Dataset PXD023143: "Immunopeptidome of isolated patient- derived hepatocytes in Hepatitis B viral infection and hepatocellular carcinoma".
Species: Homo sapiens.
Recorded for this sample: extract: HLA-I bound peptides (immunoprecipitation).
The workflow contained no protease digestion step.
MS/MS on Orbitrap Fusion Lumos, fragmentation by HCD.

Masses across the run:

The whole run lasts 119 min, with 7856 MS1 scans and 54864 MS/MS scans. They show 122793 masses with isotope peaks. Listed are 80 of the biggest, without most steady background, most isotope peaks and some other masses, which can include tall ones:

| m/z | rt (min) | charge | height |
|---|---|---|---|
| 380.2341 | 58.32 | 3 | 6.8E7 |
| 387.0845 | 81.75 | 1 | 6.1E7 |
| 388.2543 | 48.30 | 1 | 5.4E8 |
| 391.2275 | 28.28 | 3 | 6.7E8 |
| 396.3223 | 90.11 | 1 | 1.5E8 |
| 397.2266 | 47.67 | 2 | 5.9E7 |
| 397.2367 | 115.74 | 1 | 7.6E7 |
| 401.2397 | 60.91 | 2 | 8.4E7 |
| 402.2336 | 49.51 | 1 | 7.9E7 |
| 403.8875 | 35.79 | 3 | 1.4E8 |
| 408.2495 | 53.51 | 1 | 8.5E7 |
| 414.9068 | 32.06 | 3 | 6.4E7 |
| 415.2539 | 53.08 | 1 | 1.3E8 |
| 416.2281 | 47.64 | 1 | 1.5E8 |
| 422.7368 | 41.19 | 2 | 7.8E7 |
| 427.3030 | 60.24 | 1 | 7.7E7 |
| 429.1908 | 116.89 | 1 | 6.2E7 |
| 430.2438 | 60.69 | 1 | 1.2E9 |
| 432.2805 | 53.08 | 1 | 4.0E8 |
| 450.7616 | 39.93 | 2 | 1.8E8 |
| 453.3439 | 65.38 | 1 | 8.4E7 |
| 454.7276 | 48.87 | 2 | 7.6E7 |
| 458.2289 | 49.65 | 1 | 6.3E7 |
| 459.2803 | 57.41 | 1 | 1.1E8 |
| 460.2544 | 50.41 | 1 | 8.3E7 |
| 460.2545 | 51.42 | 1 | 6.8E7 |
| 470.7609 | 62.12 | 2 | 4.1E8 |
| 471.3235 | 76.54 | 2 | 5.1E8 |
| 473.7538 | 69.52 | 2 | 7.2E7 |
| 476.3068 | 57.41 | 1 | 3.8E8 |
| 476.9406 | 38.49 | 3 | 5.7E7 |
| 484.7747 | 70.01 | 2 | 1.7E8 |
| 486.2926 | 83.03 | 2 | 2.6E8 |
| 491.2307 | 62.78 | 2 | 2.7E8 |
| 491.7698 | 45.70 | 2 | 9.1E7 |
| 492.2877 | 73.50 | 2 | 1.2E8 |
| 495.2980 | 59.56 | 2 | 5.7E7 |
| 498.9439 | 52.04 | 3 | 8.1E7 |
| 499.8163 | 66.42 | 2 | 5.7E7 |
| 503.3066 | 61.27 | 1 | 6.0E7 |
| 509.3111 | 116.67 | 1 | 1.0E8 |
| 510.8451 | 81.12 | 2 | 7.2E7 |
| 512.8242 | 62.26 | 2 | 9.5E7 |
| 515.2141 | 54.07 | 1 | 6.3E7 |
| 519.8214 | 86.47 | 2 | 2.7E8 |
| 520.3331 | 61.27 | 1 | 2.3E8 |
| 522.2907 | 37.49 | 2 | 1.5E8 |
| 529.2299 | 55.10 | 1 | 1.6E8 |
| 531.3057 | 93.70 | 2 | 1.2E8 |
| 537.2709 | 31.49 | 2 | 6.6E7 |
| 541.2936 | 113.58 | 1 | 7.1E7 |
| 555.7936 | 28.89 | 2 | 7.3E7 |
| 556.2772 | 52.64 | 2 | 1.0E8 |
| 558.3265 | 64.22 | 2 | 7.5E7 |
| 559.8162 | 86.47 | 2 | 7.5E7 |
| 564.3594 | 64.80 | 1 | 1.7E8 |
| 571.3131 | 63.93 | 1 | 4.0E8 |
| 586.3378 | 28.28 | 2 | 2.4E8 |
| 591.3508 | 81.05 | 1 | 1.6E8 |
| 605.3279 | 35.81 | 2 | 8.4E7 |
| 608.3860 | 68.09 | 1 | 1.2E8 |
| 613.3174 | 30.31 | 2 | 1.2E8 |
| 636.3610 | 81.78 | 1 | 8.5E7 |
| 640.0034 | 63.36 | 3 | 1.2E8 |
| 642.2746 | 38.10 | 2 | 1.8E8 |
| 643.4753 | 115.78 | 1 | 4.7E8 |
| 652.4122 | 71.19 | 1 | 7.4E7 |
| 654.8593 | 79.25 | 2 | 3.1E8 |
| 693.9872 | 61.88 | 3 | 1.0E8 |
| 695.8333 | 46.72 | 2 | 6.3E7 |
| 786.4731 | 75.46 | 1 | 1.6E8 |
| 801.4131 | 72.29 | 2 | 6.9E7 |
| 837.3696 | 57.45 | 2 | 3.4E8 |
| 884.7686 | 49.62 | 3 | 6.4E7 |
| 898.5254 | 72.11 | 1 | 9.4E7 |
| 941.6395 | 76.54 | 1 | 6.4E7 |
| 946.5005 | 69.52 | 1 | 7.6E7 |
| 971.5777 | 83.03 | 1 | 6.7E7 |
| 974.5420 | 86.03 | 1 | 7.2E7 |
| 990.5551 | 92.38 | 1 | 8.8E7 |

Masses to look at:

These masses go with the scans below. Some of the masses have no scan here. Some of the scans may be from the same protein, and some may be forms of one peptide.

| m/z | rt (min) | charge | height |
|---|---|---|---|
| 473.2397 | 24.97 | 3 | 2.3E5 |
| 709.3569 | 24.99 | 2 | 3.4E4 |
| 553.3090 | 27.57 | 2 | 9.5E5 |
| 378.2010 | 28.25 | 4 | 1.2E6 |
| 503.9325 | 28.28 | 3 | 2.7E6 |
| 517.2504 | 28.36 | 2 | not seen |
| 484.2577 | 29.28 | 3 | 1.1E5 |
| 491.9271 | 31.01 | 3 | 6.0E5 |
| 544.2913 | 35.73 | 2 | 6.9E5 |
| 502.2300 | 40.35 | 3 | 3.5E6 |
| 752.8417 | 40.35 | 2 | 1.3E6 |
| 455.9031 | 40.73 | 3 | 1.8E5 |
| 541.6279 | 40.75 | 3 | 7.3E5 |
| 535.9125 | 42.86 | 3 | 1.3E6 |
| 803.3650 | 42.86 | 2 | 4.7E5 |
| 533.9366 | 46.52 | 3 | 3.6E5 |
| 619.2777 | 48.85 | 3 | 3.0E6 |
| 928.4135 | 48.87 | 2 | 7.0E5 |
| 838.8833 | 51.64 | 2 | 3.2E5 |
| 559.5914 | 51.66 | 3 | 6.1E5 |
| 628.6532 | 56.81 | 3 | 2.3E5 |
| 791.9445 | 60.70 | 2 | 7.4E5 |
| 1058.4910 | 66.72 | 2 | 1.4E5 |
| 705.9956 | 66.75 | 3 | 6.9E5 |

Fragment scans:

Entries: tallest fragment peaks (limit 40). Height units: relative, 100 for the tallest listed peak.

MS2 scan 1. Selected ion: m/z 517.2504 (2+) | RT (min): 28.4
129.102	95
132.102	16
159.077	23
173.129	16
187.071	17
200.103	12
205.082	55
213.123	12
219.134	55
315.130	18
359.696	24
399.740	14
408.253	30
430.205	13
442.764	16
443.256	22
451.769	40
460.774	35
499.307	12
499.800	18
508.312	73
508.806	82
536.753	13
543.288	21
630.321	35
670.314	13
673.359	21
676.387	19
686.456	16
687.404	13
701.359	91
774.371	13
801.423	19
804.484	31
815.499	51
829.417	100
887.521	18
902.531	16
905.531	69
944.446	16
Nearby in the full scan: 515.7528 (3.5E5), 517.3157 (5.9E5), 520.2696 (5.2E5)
ID: TGDRISAQDA
Est. probability: 99%
Source protein: Enoyl-CoA hydratase, mitochondrial (ECHS1, P30084)
Assignments:
129.102	95	unknown
132.102	16	unknown
159.077	23	b2
173.129	16	unknown
187.071	17	y2-H2O
200.103	12	unknown
205.082	55	y2
213.123	12	unknown
219.134	55	unknown
315.130	18	y3-H2O
359.696	24	unknown
399.740	14	unknown
408.253	30	unknown
430.205	13	b4
442.764	16	unknown
443.256	22	unknown
451.769	40	unknown
460.774	35	unknown
499.307	12	unknown
499.800	18	unknown
508.312	73	unknown
508.806	82	unknown
536.753	13	unknown
543.288	21	b5
630.321	35	b6
670.314	13	unknown
673.359	21	a7
676.387	19	unknown
686.456	16	unknown
687.404	13	unknown
701.359	91	b7
774.371	13	unknown
801.423	19	a8
804.484	31	unknown
815.499	51	unknown
829.417	100	b8
887.521	18	unknown
902.531	16	unknown
905.531	69	unknown
944.446	16	b9
Probable co-eluting peptide: KTKKSLESI (2+), giving y1 132.102, y2 219.134, y6 676.387, b6 686.456, y7 804.484, b7 815.499, b8 902.531, y8 905.531

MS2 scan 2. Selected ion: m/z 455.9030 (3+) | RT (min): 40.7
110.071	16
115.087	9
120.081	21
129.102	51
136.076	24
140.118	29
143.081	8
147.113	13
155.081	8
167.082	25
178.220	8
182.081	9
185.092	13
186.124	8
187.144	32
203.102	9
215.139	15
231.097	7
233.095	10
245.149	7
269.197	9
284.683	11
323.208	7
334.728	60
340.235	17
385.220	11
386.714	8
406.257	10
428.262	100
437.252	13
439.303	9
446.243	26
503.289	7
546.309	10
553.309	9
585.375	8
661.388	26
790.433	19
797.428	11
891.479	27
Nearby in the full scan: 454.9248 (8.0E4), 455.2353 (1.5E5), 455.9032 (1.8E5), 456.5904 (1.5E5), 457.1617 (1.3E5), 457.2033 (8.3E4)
ID: EMTLTEGSKLEK
Est. probability: 90%
Source protein: Enoyl-CoA hydratase, mitochondrial (ECHS1, P30084)
Assignments:
110.071	16	unknown
115.087	9	unknown
120.081	21	unknown
129.102	51	y1-H2O
136.076	24	unknown
140.118	29	unknown
143.081	8	unknown
147.113	13	y1
155.081	8	unknown
167.082	25	unknown
178.220	8	unknown
182.081	9	unknown
185.092	13	unknown
186.124	8	unknown
187.144	32	unknown
203.102	9	unknown
215.139	15	unknown
231.097	7	unknown
233.095	10	a2
245.149	7	unknown
269.197	9	unknown
284.683	11	unknown
323.208	7	unknown
334.728	60	unknown
340.235	17	unknown
385.220	11	unknown
386.714	8	y7-H2O++
406.257	10	unknown
428.262	100	unknown
437.252	13	unknown
439.303	9	unknown
446.243	26	y8++
503.289	7	unknown
546.309	10	unknown
553.309	9	y10++
585.375	8	unknown
661.388	26	y6
790.433	19	y7
797.428	11	unknown
891.479	27	y8

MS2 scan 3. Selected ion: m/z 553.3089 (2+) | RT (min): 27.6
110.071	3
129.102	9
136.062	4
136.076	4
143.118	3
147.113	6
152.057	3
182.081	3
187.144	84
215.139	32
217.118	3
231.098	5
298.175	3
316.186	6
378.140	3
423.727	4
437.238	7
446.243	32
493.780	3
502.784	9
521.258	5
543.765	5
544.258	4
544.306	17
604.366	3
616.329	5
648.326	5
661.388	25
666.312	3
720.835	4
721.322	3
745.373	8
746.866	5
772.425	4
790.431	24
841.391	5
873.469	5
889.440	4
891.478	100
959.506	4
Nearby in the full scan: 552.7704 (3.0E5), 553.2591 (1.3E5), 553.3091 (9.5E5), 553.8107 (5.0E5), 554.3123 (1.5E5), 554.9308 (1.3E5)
Relative to scan 2, the neutral mass is about 260.08 Da lighter. Shared peaks include scan 2's y1, y6, y7, y8 and y8++.
ID: TLTEGSKLEK
Est. probability: 99%
Source protein: Enoyl-CoA hydratase, mitochondrial (ECHS1, P30084)
Assignments:
110.071	3	unknown
129.102	9	y1-H2O
136.062	4	unknown
136.076	4	unknown
143.118	3	unknown
147.113	6	y1
152.057	3	unknown
182.081	3	unknown
187.144	84	a2
215.139	32	b2
217.118	3	unknown
231.098	5	internal TE
298.175	3	b3-H2O
316.186	6	b3
378.140	3	unknown
423.727	4	unknown
437.238	7	y8-H2O++
446.243	32	y8++
493.780	3	y9-H2O++
502.784	9	y9++
521.258	5	unknown
543.765	5	unknown
544.258	4	unknown
544.306	17	precursor-H2O++
604.366	3	y5
616.329	5	unknown
648.326	5	unknown
661.388	25	y6
666.312	3	unknown
720.835	4	unknown
721.322	3	unknown
745.373	8	unknown
746.866	5	unknown
772.425	4	y7-H2O
790.431	24	y7
841.391	5	unknown
873.469	5	y8-H2O
889.440	4	unknown
891.478	100	y8
959.506	4	b9

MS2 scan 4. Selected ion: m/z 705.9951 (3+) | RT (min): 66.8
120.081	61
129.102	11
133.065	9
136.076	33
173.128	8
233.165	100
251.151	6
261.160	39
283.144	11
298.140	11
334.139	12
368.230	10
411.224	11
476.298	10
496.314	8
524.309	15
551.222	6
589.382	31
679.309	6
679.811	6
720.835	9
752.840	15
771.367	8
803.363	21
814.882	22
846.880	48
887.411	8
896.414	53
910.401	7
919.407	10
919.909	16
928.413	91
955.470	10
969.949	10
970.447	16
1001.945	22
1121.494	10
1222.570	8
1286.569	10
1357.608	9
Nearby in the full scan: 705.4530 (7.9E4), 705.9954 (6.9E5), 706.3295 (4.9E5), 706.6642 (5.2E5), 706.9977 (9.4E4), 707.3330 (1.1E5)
ID: LFYSTFATDDRKEGM(ox)TAF
Est. probability: 90%
Source protein: Enoyl-CoA hydratase, mitochondrial (ECHS1, P30084)
Assignments:
120.081	61	Imm-F
129.102	11	unknown
133.065	9	unknown
136.076	33	Imm-Y
173.128	8	unknown
233.165	100	a2
251.151	6	unknown
261.160	39	b2
283.144	11	unknown
298.140	11	unknown
334.139	12	unknown
368.230	10	unknown
411.224	11	unknown
476.298	10	unknown
496.314	8	unknown
524.309	15	unknown
551.222	6	unknown
589.382	31	unknown
679.309	6	y12++
679.811	6	y12++ M+1
720.835	9	unknown
752.840	15	y13++
771.367	8	y14-CH4SO++
803.363	21	y14++
814.882	22	y15-CH4SO++
846.880	48	y15++
887.411	8	unknown
896.414	53	y16-CH4SO++
910.401	7	unknown
919.407	10	y16-H2O++
919.909	16	y16-H2O++ M+1
928.413	91	y16++
955.470	10	y8
969.949	10	y17-CH4SO++
970.447	16	y17-CH4SO++ M+1
1001.945	22	y17++
1121.494	10	unknown
1222.570	8	y11-CH4SO
1286.569	10	y11
1357.608	9	y12

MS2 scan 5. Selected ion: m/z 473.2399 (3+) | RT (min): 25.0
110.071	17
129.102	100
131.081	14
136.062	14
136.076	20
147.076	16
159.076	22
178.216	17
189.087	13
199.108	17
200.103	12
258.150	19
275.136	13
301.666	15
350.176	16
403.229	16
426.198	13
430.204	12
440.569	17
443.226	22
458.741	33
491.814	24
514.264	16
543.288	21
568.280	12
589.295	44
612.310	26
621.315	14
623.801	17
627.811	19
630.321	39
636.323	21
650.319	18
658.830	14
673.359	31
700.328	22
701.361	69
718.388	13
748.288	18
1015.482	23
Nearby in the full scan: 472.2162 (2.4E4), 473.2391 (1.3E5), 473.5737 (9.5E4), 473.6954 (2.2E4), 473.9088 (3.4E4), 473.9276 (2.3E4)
Compared with scan 1, the neutral mass is about 384.21 Da heavier. Recurring here: that scan's b2, b4, b5, b6 and b7. Shifted by that mass: scan 1's y2 to 589.295 (y6 here).
ID: TGDRISAQDAKQAG
Est. probability: 99%
Source protein: Enoyl-CoA hydratase, mitochondrial (ECHS1, P30084)
Assignments:
110.071	17	unknown
129.102	100	unknown
131.081	14	a2
136.062	14	unknown
136.076	20	unknown
147.076	16	y2
159.076	22	b2
178.216	17	unknown
189.087	13	unknown
199.108	17	unknown
200.103	12	internal AQ
258.150	19	unknown
275.136	13	y3
301.666	15	unknown
350.176	16	y7-H2O++
403.229	16	y4
426.198	13	unknown
430.204	12	b4
440.569	17	unknown
443.226	22	internal QDAK
458.741	33	unknown
491.814	24	unknown
514.264	16	unknown
543.288	21	b5
568.280	12	unknown
589.295	44	y6
612.310	26	b6-H2O
621.315	14	y12-H2O++
623.801	17	unknown
627.811	19	b12-NH3++
630.321	39	b6
636.323	21	b12++
650.319	18	y13-NH3++
658.830	14	y13++
673.359	31	a7
700.328	22	y7-NH3
701.361	69	b7
718.388	13	unknown
748.288	18	unknown
1015.482	23	b10

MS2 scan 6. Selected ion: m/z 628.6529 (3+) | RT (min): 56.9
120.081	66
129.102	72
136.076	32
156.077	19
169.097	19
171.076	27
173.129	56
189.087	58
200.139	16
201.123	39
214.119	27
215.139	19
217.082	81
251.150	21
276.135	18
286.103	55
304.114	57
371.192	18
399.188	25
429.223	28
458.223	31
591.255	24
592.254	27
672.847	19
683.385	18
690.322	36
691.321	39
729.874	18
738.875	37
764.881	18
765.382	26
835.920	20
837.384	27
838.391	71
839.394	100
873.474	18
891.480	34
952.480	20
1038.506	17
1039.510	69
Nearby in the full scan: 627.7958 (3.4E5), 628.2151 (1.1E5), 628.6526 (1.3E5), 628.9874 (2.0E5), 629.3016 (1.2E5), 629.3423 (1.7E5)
ID: VNAAFEM(ox)TLTEGSKLEK
Est. probability: 60%
Other candidates: other (confidence 40%)
Source protein: Enoyl-CoA hydratase, mitochondrial (ECHS1, P30084), if the peptide is right
Assignments:
120.081	66	Imm-F
129.102	72	y1-H2O
136.076	32	unknown
156.077	19	unknown
169.097	19	unknown
171.076	27	unknown
173.129	56	unknown
189.087	58	unknown
200.139	16	unknown
201.123	39	unknown
214.119	27	b2
215.139	19	unknown
217.082	81	unknown
251.150	21	unknown
276.135	18	unknown
286.103	55	unknown
304.114	57	unknown
371.192	18	unknown
399.188	25	unknown
429.223	28	unknown
458.223	31	unknown
591.255	24	unknown
592.254	27	unknown
672.847	19	unknown
683.385	18	unknown
690.322	36	unknown
691.321	39	unknown
729.874	18	unknown
738.875	37	unknown
764.881	18	y13++
765.382	26	y13++ M+1
835.920	20	y15++
837.384	27	unknown
838.391	71	unknown
839.394	100	unknown
873.474	18	y8-H2O
891.480	34	y8
952.480	20	unknown
1038.506	17	unknown
1039.510	69	unknown
Probable co-eluting peptide: SESLFVSNHAY (2+), giving b2 217.082, b3 304.114, y5 591.255, y6 690.322, y7 837.384

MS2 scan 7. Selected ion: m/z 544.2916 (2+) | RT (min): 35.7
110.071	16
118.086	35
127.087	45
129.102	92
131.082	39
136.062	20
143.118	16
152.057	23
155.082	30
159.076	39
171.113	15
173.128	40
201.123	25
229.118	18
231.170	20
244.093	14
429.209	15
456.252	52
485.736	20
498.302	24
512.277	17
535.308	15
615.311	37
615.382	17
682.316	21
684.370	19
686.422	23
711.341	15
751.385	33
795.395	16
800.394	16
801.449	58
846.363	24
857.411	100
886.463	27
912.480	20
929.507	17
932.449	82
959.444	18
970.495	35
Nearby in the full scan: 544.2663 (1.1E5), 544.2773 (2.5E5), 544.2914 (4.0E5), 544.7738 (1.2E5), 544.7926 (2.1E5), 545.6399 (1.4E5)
ID: SAQDAKQAGLV
Est. probability: 99%
Source protein: Enoyl-CoA hydratase, mitochondrial (ECHS1, P30084)
Assignments:
110.071	16	unknown
118.086	35	y1
127.087	45	unknown
129.102	92	unknown
131.082	39	a2
136.062	20	unknown
143.118	16	internal GL-CO
152.057	23	unknown
155.082	30	unknown
159.076	39	b2
171.113	15	internal GL
173.128	40	unknown
201.123	25	unknown
229.118	18	unknown
231.170	20	y2
244.093	14	internal QD
429.209	15	b9++
456.252	52	y9-H2O++
485.736	20	unknown
498.302	24	unknown
512.277	17	unknown
535.308	15	unknown
615.311	37	unknown
615.382	17	y6
682.316	21	unknown
684.370	19	unknown
686.422	23	y7
711.341	15	b7-H2O
751.385	33	unknown
795.395	16	unknown
800.394	16	b8
801.449	58	y8
846.363	24	unknown
857.411	100	b9
886.463	27	unknown
912.480	20	y9-NH3
929.507	17	y9
932.449	82	unknown
959.444	18	unknown
970.495	35	b10

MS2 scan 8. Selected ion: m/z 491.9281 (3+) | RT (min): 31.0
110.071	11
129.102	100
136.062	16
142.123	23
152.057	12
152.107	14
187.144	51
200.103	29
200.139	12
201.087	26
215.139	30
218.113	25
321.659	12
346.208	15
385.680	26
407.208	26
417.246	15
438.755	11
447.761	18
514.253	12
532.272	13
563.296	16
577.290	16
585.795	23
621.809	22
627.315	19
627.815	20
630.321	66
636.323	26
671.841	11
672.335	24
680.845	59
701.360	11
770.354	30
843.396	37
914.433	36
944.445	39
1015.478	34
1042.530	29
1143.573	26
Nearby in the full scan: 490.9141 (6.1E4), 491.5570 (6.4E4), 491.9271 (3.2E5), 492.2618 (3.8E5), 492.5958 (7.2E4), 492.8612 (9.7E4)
ID: LTGDRISAQDAKQA
Est. probability: 90%
Source protein: Enoyl-CoA hydratase, mitochondrial (ECHS1, P30084)
Assignments:
110.071	11	unknown
129.102	100	unknown
136.062	16	unknown
142.123	23	unknown
152.057	12	unknown
152.107	14	unknown
187.144	51	a2
200.103	29	y2-H2O
200.139	12	unknown
201.087	26	y2-NH3
215.139	30	b2
218.113	25	y2
321.659	12	unknown
346.208	15	y3
385.680	26	unknown
407.208	26	unknown
417.246	15	y4
438.755	11	unknown
447.761	18	unknown
514.253	12	unknown
532.272	13	y5
563.296	16	unknown
577.290	16	unknown
585.795	23	unknown
621.809	22	y12-NH3++
627.315	19	unknown
627.815	20	unknown
630.321	66	y12++
636.323	26	unknown
671.841	11	y13-H2O++
672.335	24	y13-NH3++
680.845	59	y13++
701.360	11	unknown
770.354	30	unknown
843.396	37	unknown
914.433	36	unknown
944.445	39	unknown
1015.478	34	unknown
1042.530	29	unknown
1143.573	26	unknown

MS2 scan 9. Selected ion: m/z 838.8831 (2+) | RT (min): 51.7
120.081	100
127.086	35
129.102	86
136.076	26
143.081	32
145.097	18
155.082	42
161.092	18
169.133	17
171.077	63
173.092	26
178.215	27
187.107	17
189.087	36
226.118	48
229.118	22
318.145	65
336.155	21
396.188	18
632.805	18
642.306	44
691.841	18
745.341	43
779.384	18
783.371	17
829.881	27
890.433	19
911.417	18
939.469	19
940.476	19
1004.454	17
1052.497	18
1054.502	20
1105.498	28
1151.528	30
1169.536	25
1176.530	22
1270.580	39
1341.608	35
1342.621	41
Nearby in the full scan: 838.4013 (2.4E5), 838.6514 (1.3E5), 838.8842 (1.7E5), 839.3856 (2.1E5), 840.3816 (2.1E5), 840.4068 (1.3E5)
ID: STFATDDRKEGMTAF
Est. probability: 99%
Source protein: Enoyl-CoA hydratase, mitochondrial (ECHS1, P30084)
Assignments:
120.081	100	Imm-F
127.086	35	unknown
129.102	86	unknown
136.076	26	unknown
143.081	32	unknown
145.097	18	internal AT-CO
155.082	42	internal AT-H2O
161.092	18	a2
169.133	17	unknown
171.077	63	b2-H2O
173.092	26	internal AT
178.215	27	unknown
187.107	17	unknown
189.087	36	b2
226.118	48	unknown
229.118	22	unknown
318.145	65	b3-H2O
336.155	21	b3
396.188	18	unknown
632.805	18	unknown
642.306	44	unknown
691.841	18	unknown
745.341	43	unknown
779.384	18	unknown
783.371	17	y7
829.881	27	precursor-H2O++
890.433	19	unknown
911.417	18	unknown
939.469	19	y8
940.476	19	y8 M+1
1004.454	17	unknown
1052.497	18	unknown
1054.502	20	y9
1105.498	28	unknown
1151.528	30	b10
1169.536	25	y10
1176.530	22	unknown
1270.580	39	y11
1341.608	35	y12
1342.621	41	y12 M+1

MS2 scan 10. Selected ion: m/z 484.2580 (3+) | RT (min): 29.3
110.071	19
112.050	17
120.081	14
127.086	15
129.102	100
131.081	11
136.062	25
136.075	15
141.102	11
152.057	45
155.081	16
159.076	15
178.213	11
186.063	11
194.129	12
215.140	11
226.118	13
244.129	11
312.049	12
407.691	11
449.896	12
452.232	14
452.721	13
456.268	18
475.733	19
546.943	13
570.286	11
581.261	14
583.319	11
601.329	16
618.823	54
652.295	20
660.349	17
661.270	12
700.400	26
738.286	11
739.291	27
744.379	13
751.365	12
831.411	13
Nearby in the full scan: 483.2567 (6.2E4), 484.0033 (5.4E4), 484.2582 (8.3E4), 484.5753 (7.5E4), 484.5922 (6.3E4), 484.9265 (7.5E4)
ID: ASNSKIVVAM(ox)AKES
Est. probability: 90%
Source protein: Enoyl-CoA hydratase, mitochondrial (ECHS1, P30084)
Assignments:
110.071	19	unknown
112.050	17	unknown
120.081	14	unknown
127.086	15	unknown
129.102	100	unknown
131.081	11	a2
136.062	25	unknown
136.075	15	unknown
141.102	11	unknown
152.057	45	unknown
155.081	16	unknown
159.076	15	b2
178.213	11	unknown
186.063	11	unknown
194.129	12	unknown
215.140	11	unknown
226.118	13	unknown
244.129	11	unknown
312.049	12	unknown
407.691	11	unknown
449.896	12	unknown
452.232	14	unknown
452.721	13	unknown
456.268	18	unknown
475.733	19	unknown
546.943	13	unknown
570.286	11	unknown
581.261	14	y5
583.319	11	b6-H2O
601.329	16	b6
618.823	54	unknown
652.295	20	y6
660.349	17	unknown
661.270	12	unknown
700.400	26	b7
738.286	11	unknown
739.291	27	unknown
744.379	13	unknown
751.365	12	y7
831.411	13	unknown

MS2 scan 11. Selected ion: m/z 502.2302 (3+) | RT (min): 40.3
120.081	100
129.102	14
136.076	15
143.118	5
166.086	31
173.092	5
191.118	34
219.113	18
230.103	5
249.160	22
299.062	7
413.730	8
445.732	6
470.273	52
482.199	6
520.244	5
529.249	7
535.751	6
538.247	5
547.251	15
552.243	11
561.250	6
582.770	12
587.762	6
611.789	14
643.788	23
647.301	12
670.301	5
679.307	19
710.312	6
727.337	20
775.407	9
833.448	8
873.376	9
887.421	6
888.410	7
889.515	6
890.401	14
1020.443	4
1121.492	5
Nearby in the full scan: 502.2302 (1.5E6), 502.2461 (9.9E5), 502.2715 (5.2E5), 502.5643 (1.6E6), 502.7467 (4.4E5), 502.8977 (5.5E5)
ID: FATDDRKEGM(ox)TAF
Est. probability: 90%
Source protein: Enoyl-CoA hydratase, mitochondrial (ECHS1, P30084)
Assignments:
120.081	100	Imm-F
129.102	14	unknown
136.076	15	unknown
143.118	5	unknown
166.086	31	y1
173.092	5	internal AT
191.118	34	a2
219.113	18	b2
230.103	5	unknown
249.160	22	unknown
299.062	7	unknown
413.730	8	unknown
445.732	6	unknown
470.273	52	unknown
482.199	6	unknown
520.244	5	unknown
529.249	7	unknown
535.751	6	y9++
538.247	5	unknown
547.251	15	unknown
552.243	11	unknown
561.250	6	unknown
582.770	12	unknown
587.762	6	unknown
611.789	14	y11-CH4SO++
643.788	23	y11++
647.301	12	unknown
670.301	5	b12++
679.307	19	y12++
710.312	6	unknown
727.337	20	unknown
775.407	9	unknown
833.448	8	unknown
873.376	9	unknown
887.421	6	unknown
888.410	7	unknown
889.515	6	unknown
890.401	14	unknown
1020.443	4	unknown
1121.492	5	unknown

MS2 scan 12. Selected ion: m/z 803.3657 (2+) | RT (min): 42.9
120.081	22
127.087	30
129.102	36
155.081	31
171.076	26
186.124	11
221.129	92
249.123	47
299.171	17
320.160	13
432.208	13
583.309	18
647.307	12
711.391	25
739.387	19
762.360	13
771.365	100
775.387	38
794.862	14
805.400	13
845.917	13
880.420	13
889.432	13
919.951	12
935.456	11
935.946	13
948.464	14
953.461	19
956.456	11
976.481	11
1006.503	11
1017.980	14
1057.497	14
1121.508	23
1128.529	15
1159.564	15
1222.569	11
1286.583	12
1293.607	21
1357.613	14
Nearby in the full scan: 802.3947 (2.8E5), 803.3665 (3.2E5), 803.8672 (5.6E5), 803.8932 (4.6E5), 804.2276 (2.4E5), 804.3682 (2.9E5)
ID: TFATDDRKEGM(ox)TAF
Est. probability: 90%
Source protein: Enoyl-CoA hydratase, mitochondrial (ECHS1, P30084)
Assignments:
120.081	22	Imm-F
127.087	30	unknown
129.102	36	unknown
155.081	31	unknown
171.076	26	unknown
186.124	11	unknown
221.129	92	a2
249.123	47	b2
299.171	17	unknown
320.160	13	b3
432.208	13	unknown
583.309	18	unknown
647.307	12	unknown
711.391	25	unknown
739.387	19	unknown
762.360	13	unknown
771.365	100	precursor-CH4SO++
775.387	38	unknown
794.862	14	precursor-NH3++
805.400	13	unknown
845.917	13	unknown
880.420	13	unknown
889.432	13	unknown
919.951	12	unknown
935.456	11	b8
935.946	13	unknown
948.464	14	unknown
953.461	19	unknown
956.456	11	unknown
976.481	11	unknown
1006.503	11	unknown
1017.980	14	unknown
1057.497	14	unknown
1121.508	23	b10
1128.529	15	unknown
1159.564	15	unknown
1222.569	11	y11-CH4SO
1286.583	12	y11
1293.607	21	y12-CH4SO
1357.613	14	y12

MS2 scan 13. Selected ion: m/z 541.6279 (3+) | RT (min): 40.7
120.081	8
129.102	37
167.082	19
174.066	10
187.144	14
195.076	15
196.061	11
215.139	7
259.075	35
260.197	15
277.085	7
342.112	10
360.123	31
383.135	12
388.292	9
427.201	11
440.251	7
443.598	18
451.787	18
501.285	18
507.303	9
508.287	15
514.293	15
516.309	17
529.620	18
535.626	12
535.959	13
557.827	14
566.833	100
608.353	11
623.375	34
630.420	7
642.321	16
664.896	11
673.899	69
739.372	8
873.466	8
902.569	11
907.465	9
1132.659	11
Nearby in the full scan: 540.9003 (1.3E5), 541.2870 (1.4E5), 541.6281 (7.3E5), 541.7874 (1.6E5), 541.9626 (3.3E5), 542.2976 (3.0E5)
ID: EM(ox)TLTEGSKLEKKL
Est. probability: 99%
Source protein: Enoyl-CoA hydratase, mitochondrial (ECHS1, P30084)
Assignments:
120.081	8	unknown
129.102	37	unknown
167.082	19	unknown
174.066	10	unknown
187.144	14	internal TL-CO
195.076	15	unknown
196.061	11	unknown
215.139	7	internal TL
259.075	35	b2-H2O
260.197	15	y2
277.085	7	b2
342.112	10	unknown
360.123	31	b3-H2O
383.135	12	unknown
388.292	9	y3
427.201	11	unknown
440.251	7	unknown
443.598	18	unknown
451.787	18	y8++
501.285	18	unknown
507.303	9	y9-H2O++
508.287	15	unknown
514.293	15	unknown
516.309	17	y9++
529.620	18	unknown
535.626	12	precursor-H2O+++
535.959	13	precursor-H2O+++ M+1
557.827	14	y10-H2O++
566.833	100	y10++
608.353	11	unknown
623.375	34	y11++
630.420	7	y5
642.321	16	unknown
664.896	11	y12-H2O++
673.899	69	y12++
739.372	8	unknown
873.466	8	unknown
902.569	11	y8
907.465	9	unknown
1132.659	11	y10
Probable co-eluting peptide: RLQEDPPAGV (2+), giving y5 440.251, b5 642.321, b6 739.372, b8 907.465

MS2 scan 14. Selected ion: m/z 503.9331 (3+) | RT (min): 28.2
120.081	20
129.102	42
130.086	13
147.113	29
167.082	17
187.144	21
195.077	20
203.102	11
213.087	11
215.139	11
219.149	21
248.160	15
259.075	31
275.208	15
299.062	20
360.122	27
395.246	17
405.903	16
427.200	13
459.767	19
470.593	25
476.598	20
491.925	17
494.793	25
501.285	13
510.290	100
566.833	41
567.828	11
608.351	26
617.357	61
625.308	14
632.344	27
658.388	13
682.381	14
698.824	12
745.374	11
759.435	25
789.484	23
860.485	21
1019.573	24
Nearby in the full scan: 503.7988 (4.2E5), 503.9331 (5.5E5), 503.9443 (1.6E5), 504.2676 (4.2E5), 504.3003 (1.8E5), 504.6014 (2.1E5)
Relative to scan 13, the neutral mass is about 113.08 Da lighter. Moved by the same mass, divided by the ion's charge: that scan's y2 to 147.113 (y1 here), y3 to 275.208 (y2 here), y8 to 789.484 (y7 here), y8++ to 395.246 (y7++ here), y9++ to 459.767 (y8++ here).
ID: EM(ox)TLTEGSKLEKK
Est. probability: 99%
Source protein: Enoyl-CoA hydratase, mitochondrial (ECHS1, P30084)
Assignments:
120.081	20	unknown
129.102	42	y1-H2O
130.086	13	y1-NH3
147.113	29	y1
167.082	17	unknown
187.144	21	internal TL-CO
195.077	20	unknown
203.102	11	unknown
213.087	11	b2-CH4SO
215.139	11	internal TL
219.149	21	unknown
248.160	15	unknown
259.075	31	b2-H2O
275.208	15	y2
299.062	20	unknown
360.122	27	b3-H2O
395.246	17	y7++
405.903	16	unknown
427.200	13	unknown
459.767	19	y8++
470.593	25	unknown
476.598	20	unknown
491.925	17	unknown
494.793	25	unknown
501.285	13	y9-H2O++
510.290	100	y9++
566.833	41	y10++
567.828	11	unknown
608.351	26	y11-H2O++
617.357	61	y11++
625.308	14	unknown
632.344	27	unknown
658.388	13	unknown
682.381	14	unknown
698.824	12	unknown
745.374	11	unknown
759.435	25	unknown
789.484	23	y7
860.485	21	unknown
1019.573	24	y9

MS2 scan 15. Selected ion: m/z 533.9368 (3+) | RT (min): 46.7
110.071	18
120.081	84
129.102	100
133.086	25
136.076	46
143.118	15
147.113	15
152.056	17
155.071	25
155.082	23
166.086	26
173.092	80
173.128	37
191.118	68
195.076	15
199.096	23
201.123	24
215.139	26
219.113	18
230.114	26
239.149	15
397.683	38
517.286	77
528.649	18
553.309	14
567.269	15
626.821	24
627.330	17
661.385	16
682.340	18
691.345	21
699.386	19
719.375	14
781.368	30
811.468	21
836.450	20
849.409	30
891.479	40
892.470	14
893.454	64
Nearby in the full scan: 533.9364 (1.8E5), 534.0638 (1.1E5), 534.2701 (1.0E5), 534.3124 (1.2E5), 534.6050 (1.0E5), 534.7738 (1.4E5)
Relative to scan 2, the neutral mass is about 234.10 Da heavier. Shared peaks include that scan's y1, y6, y8 and y10++.
ID: AFEM(ox)TLTEGSKLEK
Est. probability: 90%
Source protein: Enoyl-CoA hydratase, mitochondrial (ECHS1, P30084)
Assignments:
110.071	18	unknown
120.081	84	Imm-F
129.102	100	y1-H2O
133.086	25	unknown
136.076	46	unknown
143.118	15	unknown
147.113	15	y1
152.056	17	unknown
155.071	25	unknown
155.082	23	unknown
166.086	26	unknown
173.092	80	unknown
173.128	37	unknown
191.118	68	a2
195.076	15	unknown
199.096	23	unknown
201.123	24	unknown
215.139	26	unknown
219.113	18	b2
230.114	26	unknown
239.149	15	unknown
397.683	38	unknown
517.286	77	unknown
528.649	18	unknown
553.309	14	y10++
567.269	15	unknown
626.821	24	y11++
627.330	17	unknown
661.385	16	y6
682.340	18	y12-H2O++
691.345	21	y12++
699.386	19	unknown
719.375	14	unknown
781.368	30	unknown
811.468	21	unknown
836.450	20	unknown
849.409	30	unknown
891.479	40	y8
892.470	14	unknown
893.454	64	unknown

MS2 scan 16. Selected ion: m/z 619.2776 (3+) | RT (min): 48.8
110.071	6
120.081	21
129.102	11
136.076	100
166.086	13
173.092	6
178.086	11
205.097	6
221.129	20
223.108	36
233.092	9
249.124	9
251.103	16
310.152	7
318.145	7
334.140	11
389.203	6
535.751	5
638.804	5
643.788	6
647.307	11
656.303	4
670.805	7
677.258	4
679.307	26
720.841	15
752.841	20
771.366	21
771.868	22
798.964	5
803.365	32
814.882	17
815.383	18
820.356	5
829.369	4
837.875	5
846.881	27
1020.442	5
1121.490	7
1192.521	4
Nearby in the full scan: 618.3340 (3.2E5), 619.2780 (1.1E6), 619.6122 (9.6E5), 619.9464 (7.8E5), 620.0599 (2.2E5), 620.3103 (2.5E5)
Relative to scan 4, this peptide measures about 260.15 Da lighter. Shared peaks include scan 4's y12++, y13++, y14++ and y15++.
ID: YSTFATDDRKEGM(ox)TAF
Est. probability: 90%
Source protein: Enoyl-CoA hydratase, mitochondrial (ECHS1, P30084)
Assignments:
110.071	6	unknown
120.081	21	Imm-F
129.102	11	unknown
136.076	100	Imm-Y
166.086	13	y1
173.092	6	internal AT
178.086	11	unknown
205.097	6	unknown
221.129	20	internal TF-CO
223.108	36	a2
233.092	9	b2-H2O
249.124	9	internal TF
251.103	16	b2
310.152	7	unknown
318.145	7	unknown
334.140	11	b3-H2O
389.203	6	unknown
535.751	5	y9++
638.804	5	unknown
643.788	6	y11++
647.307	11	y12-CH4SO++
656.303	4	unknown
670.805	7	unknown
677.258	4	unknown
679.307	26	y12++
720.841	15	y13-CH4SO++
752.841	20	y13++
771.366	21	y14-CH4SO++
771.868	22	y14-CH4SO++ M+1
798.964	5	unknown
803.365	32	y14++
814.882	17	y15-CH4SO++
815.383	18	y15-CH4SO++ M+1
820.356	5	unknown
829.369	4	unknown
837.875	5	y15-H2O++
846.881	27	y15++
1020.442	5	unknown
1121.490	7	unknown
1192.521	4	unknown

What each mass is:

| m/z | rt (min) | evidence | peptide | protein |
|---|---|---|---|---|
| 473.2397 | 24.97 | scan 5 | TGDRISAQDAKQAG | ECHS1 |
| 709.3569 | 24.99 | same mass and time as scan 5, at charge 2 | TGDRISAQDAKQAG | ECHS1 |
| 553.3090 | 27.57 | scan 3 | TLTEGSKLEK | ECHS1 |
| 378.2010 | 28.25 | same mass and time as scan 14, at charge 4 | EM(ox)TLTEGSKLEKK | ECHS1 |
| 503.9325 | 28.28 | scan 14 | EM(ox)TLTEGSKLEKK | ECHS1 |
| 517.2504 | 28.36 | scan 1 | TGDRISAQDA | ECHS1 |
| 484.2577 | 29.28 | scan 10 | ASNSKIVVAM(ox)AKES | ECHS1 |
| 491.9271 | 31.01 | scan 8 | LTGDRISAQDAKQA | ECHS1 |
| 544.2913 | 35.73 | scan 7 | SAQDAKQAGLV | ECHS1 |
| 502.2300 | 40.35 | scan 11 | FATDDRKEGM(ox)TAF | ECHS1 |
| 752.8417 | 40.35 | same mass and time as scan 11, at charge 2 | FATDDRKEGM(ox)TAF | ECHS1 |
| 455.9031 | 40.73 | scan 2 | EMTLTEGSKLEK | ECHS1 |
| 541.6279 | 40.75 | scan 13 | EM(ox)TLTEGSKLEKKL | ECHS1 |
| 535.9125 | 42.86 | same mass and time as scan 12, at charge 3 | TFATDDRKEGM(ox)TAF | ECHS1 |
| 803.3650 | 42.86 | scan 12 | TFATDDRKEGM(ox)TAF | ECHS1 |
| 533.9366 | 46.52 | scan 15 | AFEM(ox)TLTEGSKLEK | ECHS1 |
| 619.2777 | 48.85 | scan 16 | YSTFATDDRKEGM(ox)TAF | ECHS1 |
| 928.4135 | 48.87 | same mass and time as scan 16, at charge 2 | YSTFATDDRKEGM(ox)TAF | ECHS1 |
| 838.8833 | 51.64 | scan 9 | STFATDDRKEGMTAF | ECHS1 |
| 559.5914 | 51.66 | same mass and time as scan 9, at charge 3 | STFATDDRKEGMTAF | ECHS1 |
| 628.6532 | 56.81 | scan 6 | VNAAFEM(ox)TLTEGSKLEK (uncertain) | ECHS1, if the peptide is right |
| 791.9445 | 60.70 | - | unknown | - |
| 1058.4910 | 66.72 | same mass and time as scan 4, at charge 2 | LFYSTFATDDRKEGM(ox)TAF | ECHS1 |
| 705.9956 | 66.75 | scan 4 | LFYSTFATDDRKEGM(ox)TAF | ECHS1 |

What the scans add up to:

- Scans 1, 2, 3, 4, 5, 7, 8, 9, 10, 11, 12, 13, 14, 15 and 16: 15 peptides of Enoyl-CoA hydratase, mitochondrial (ECHS1, P30084). These scans cover residues 193-209, 230-243 and 247-279 of its 290 residues. Scan 6 may belong here too.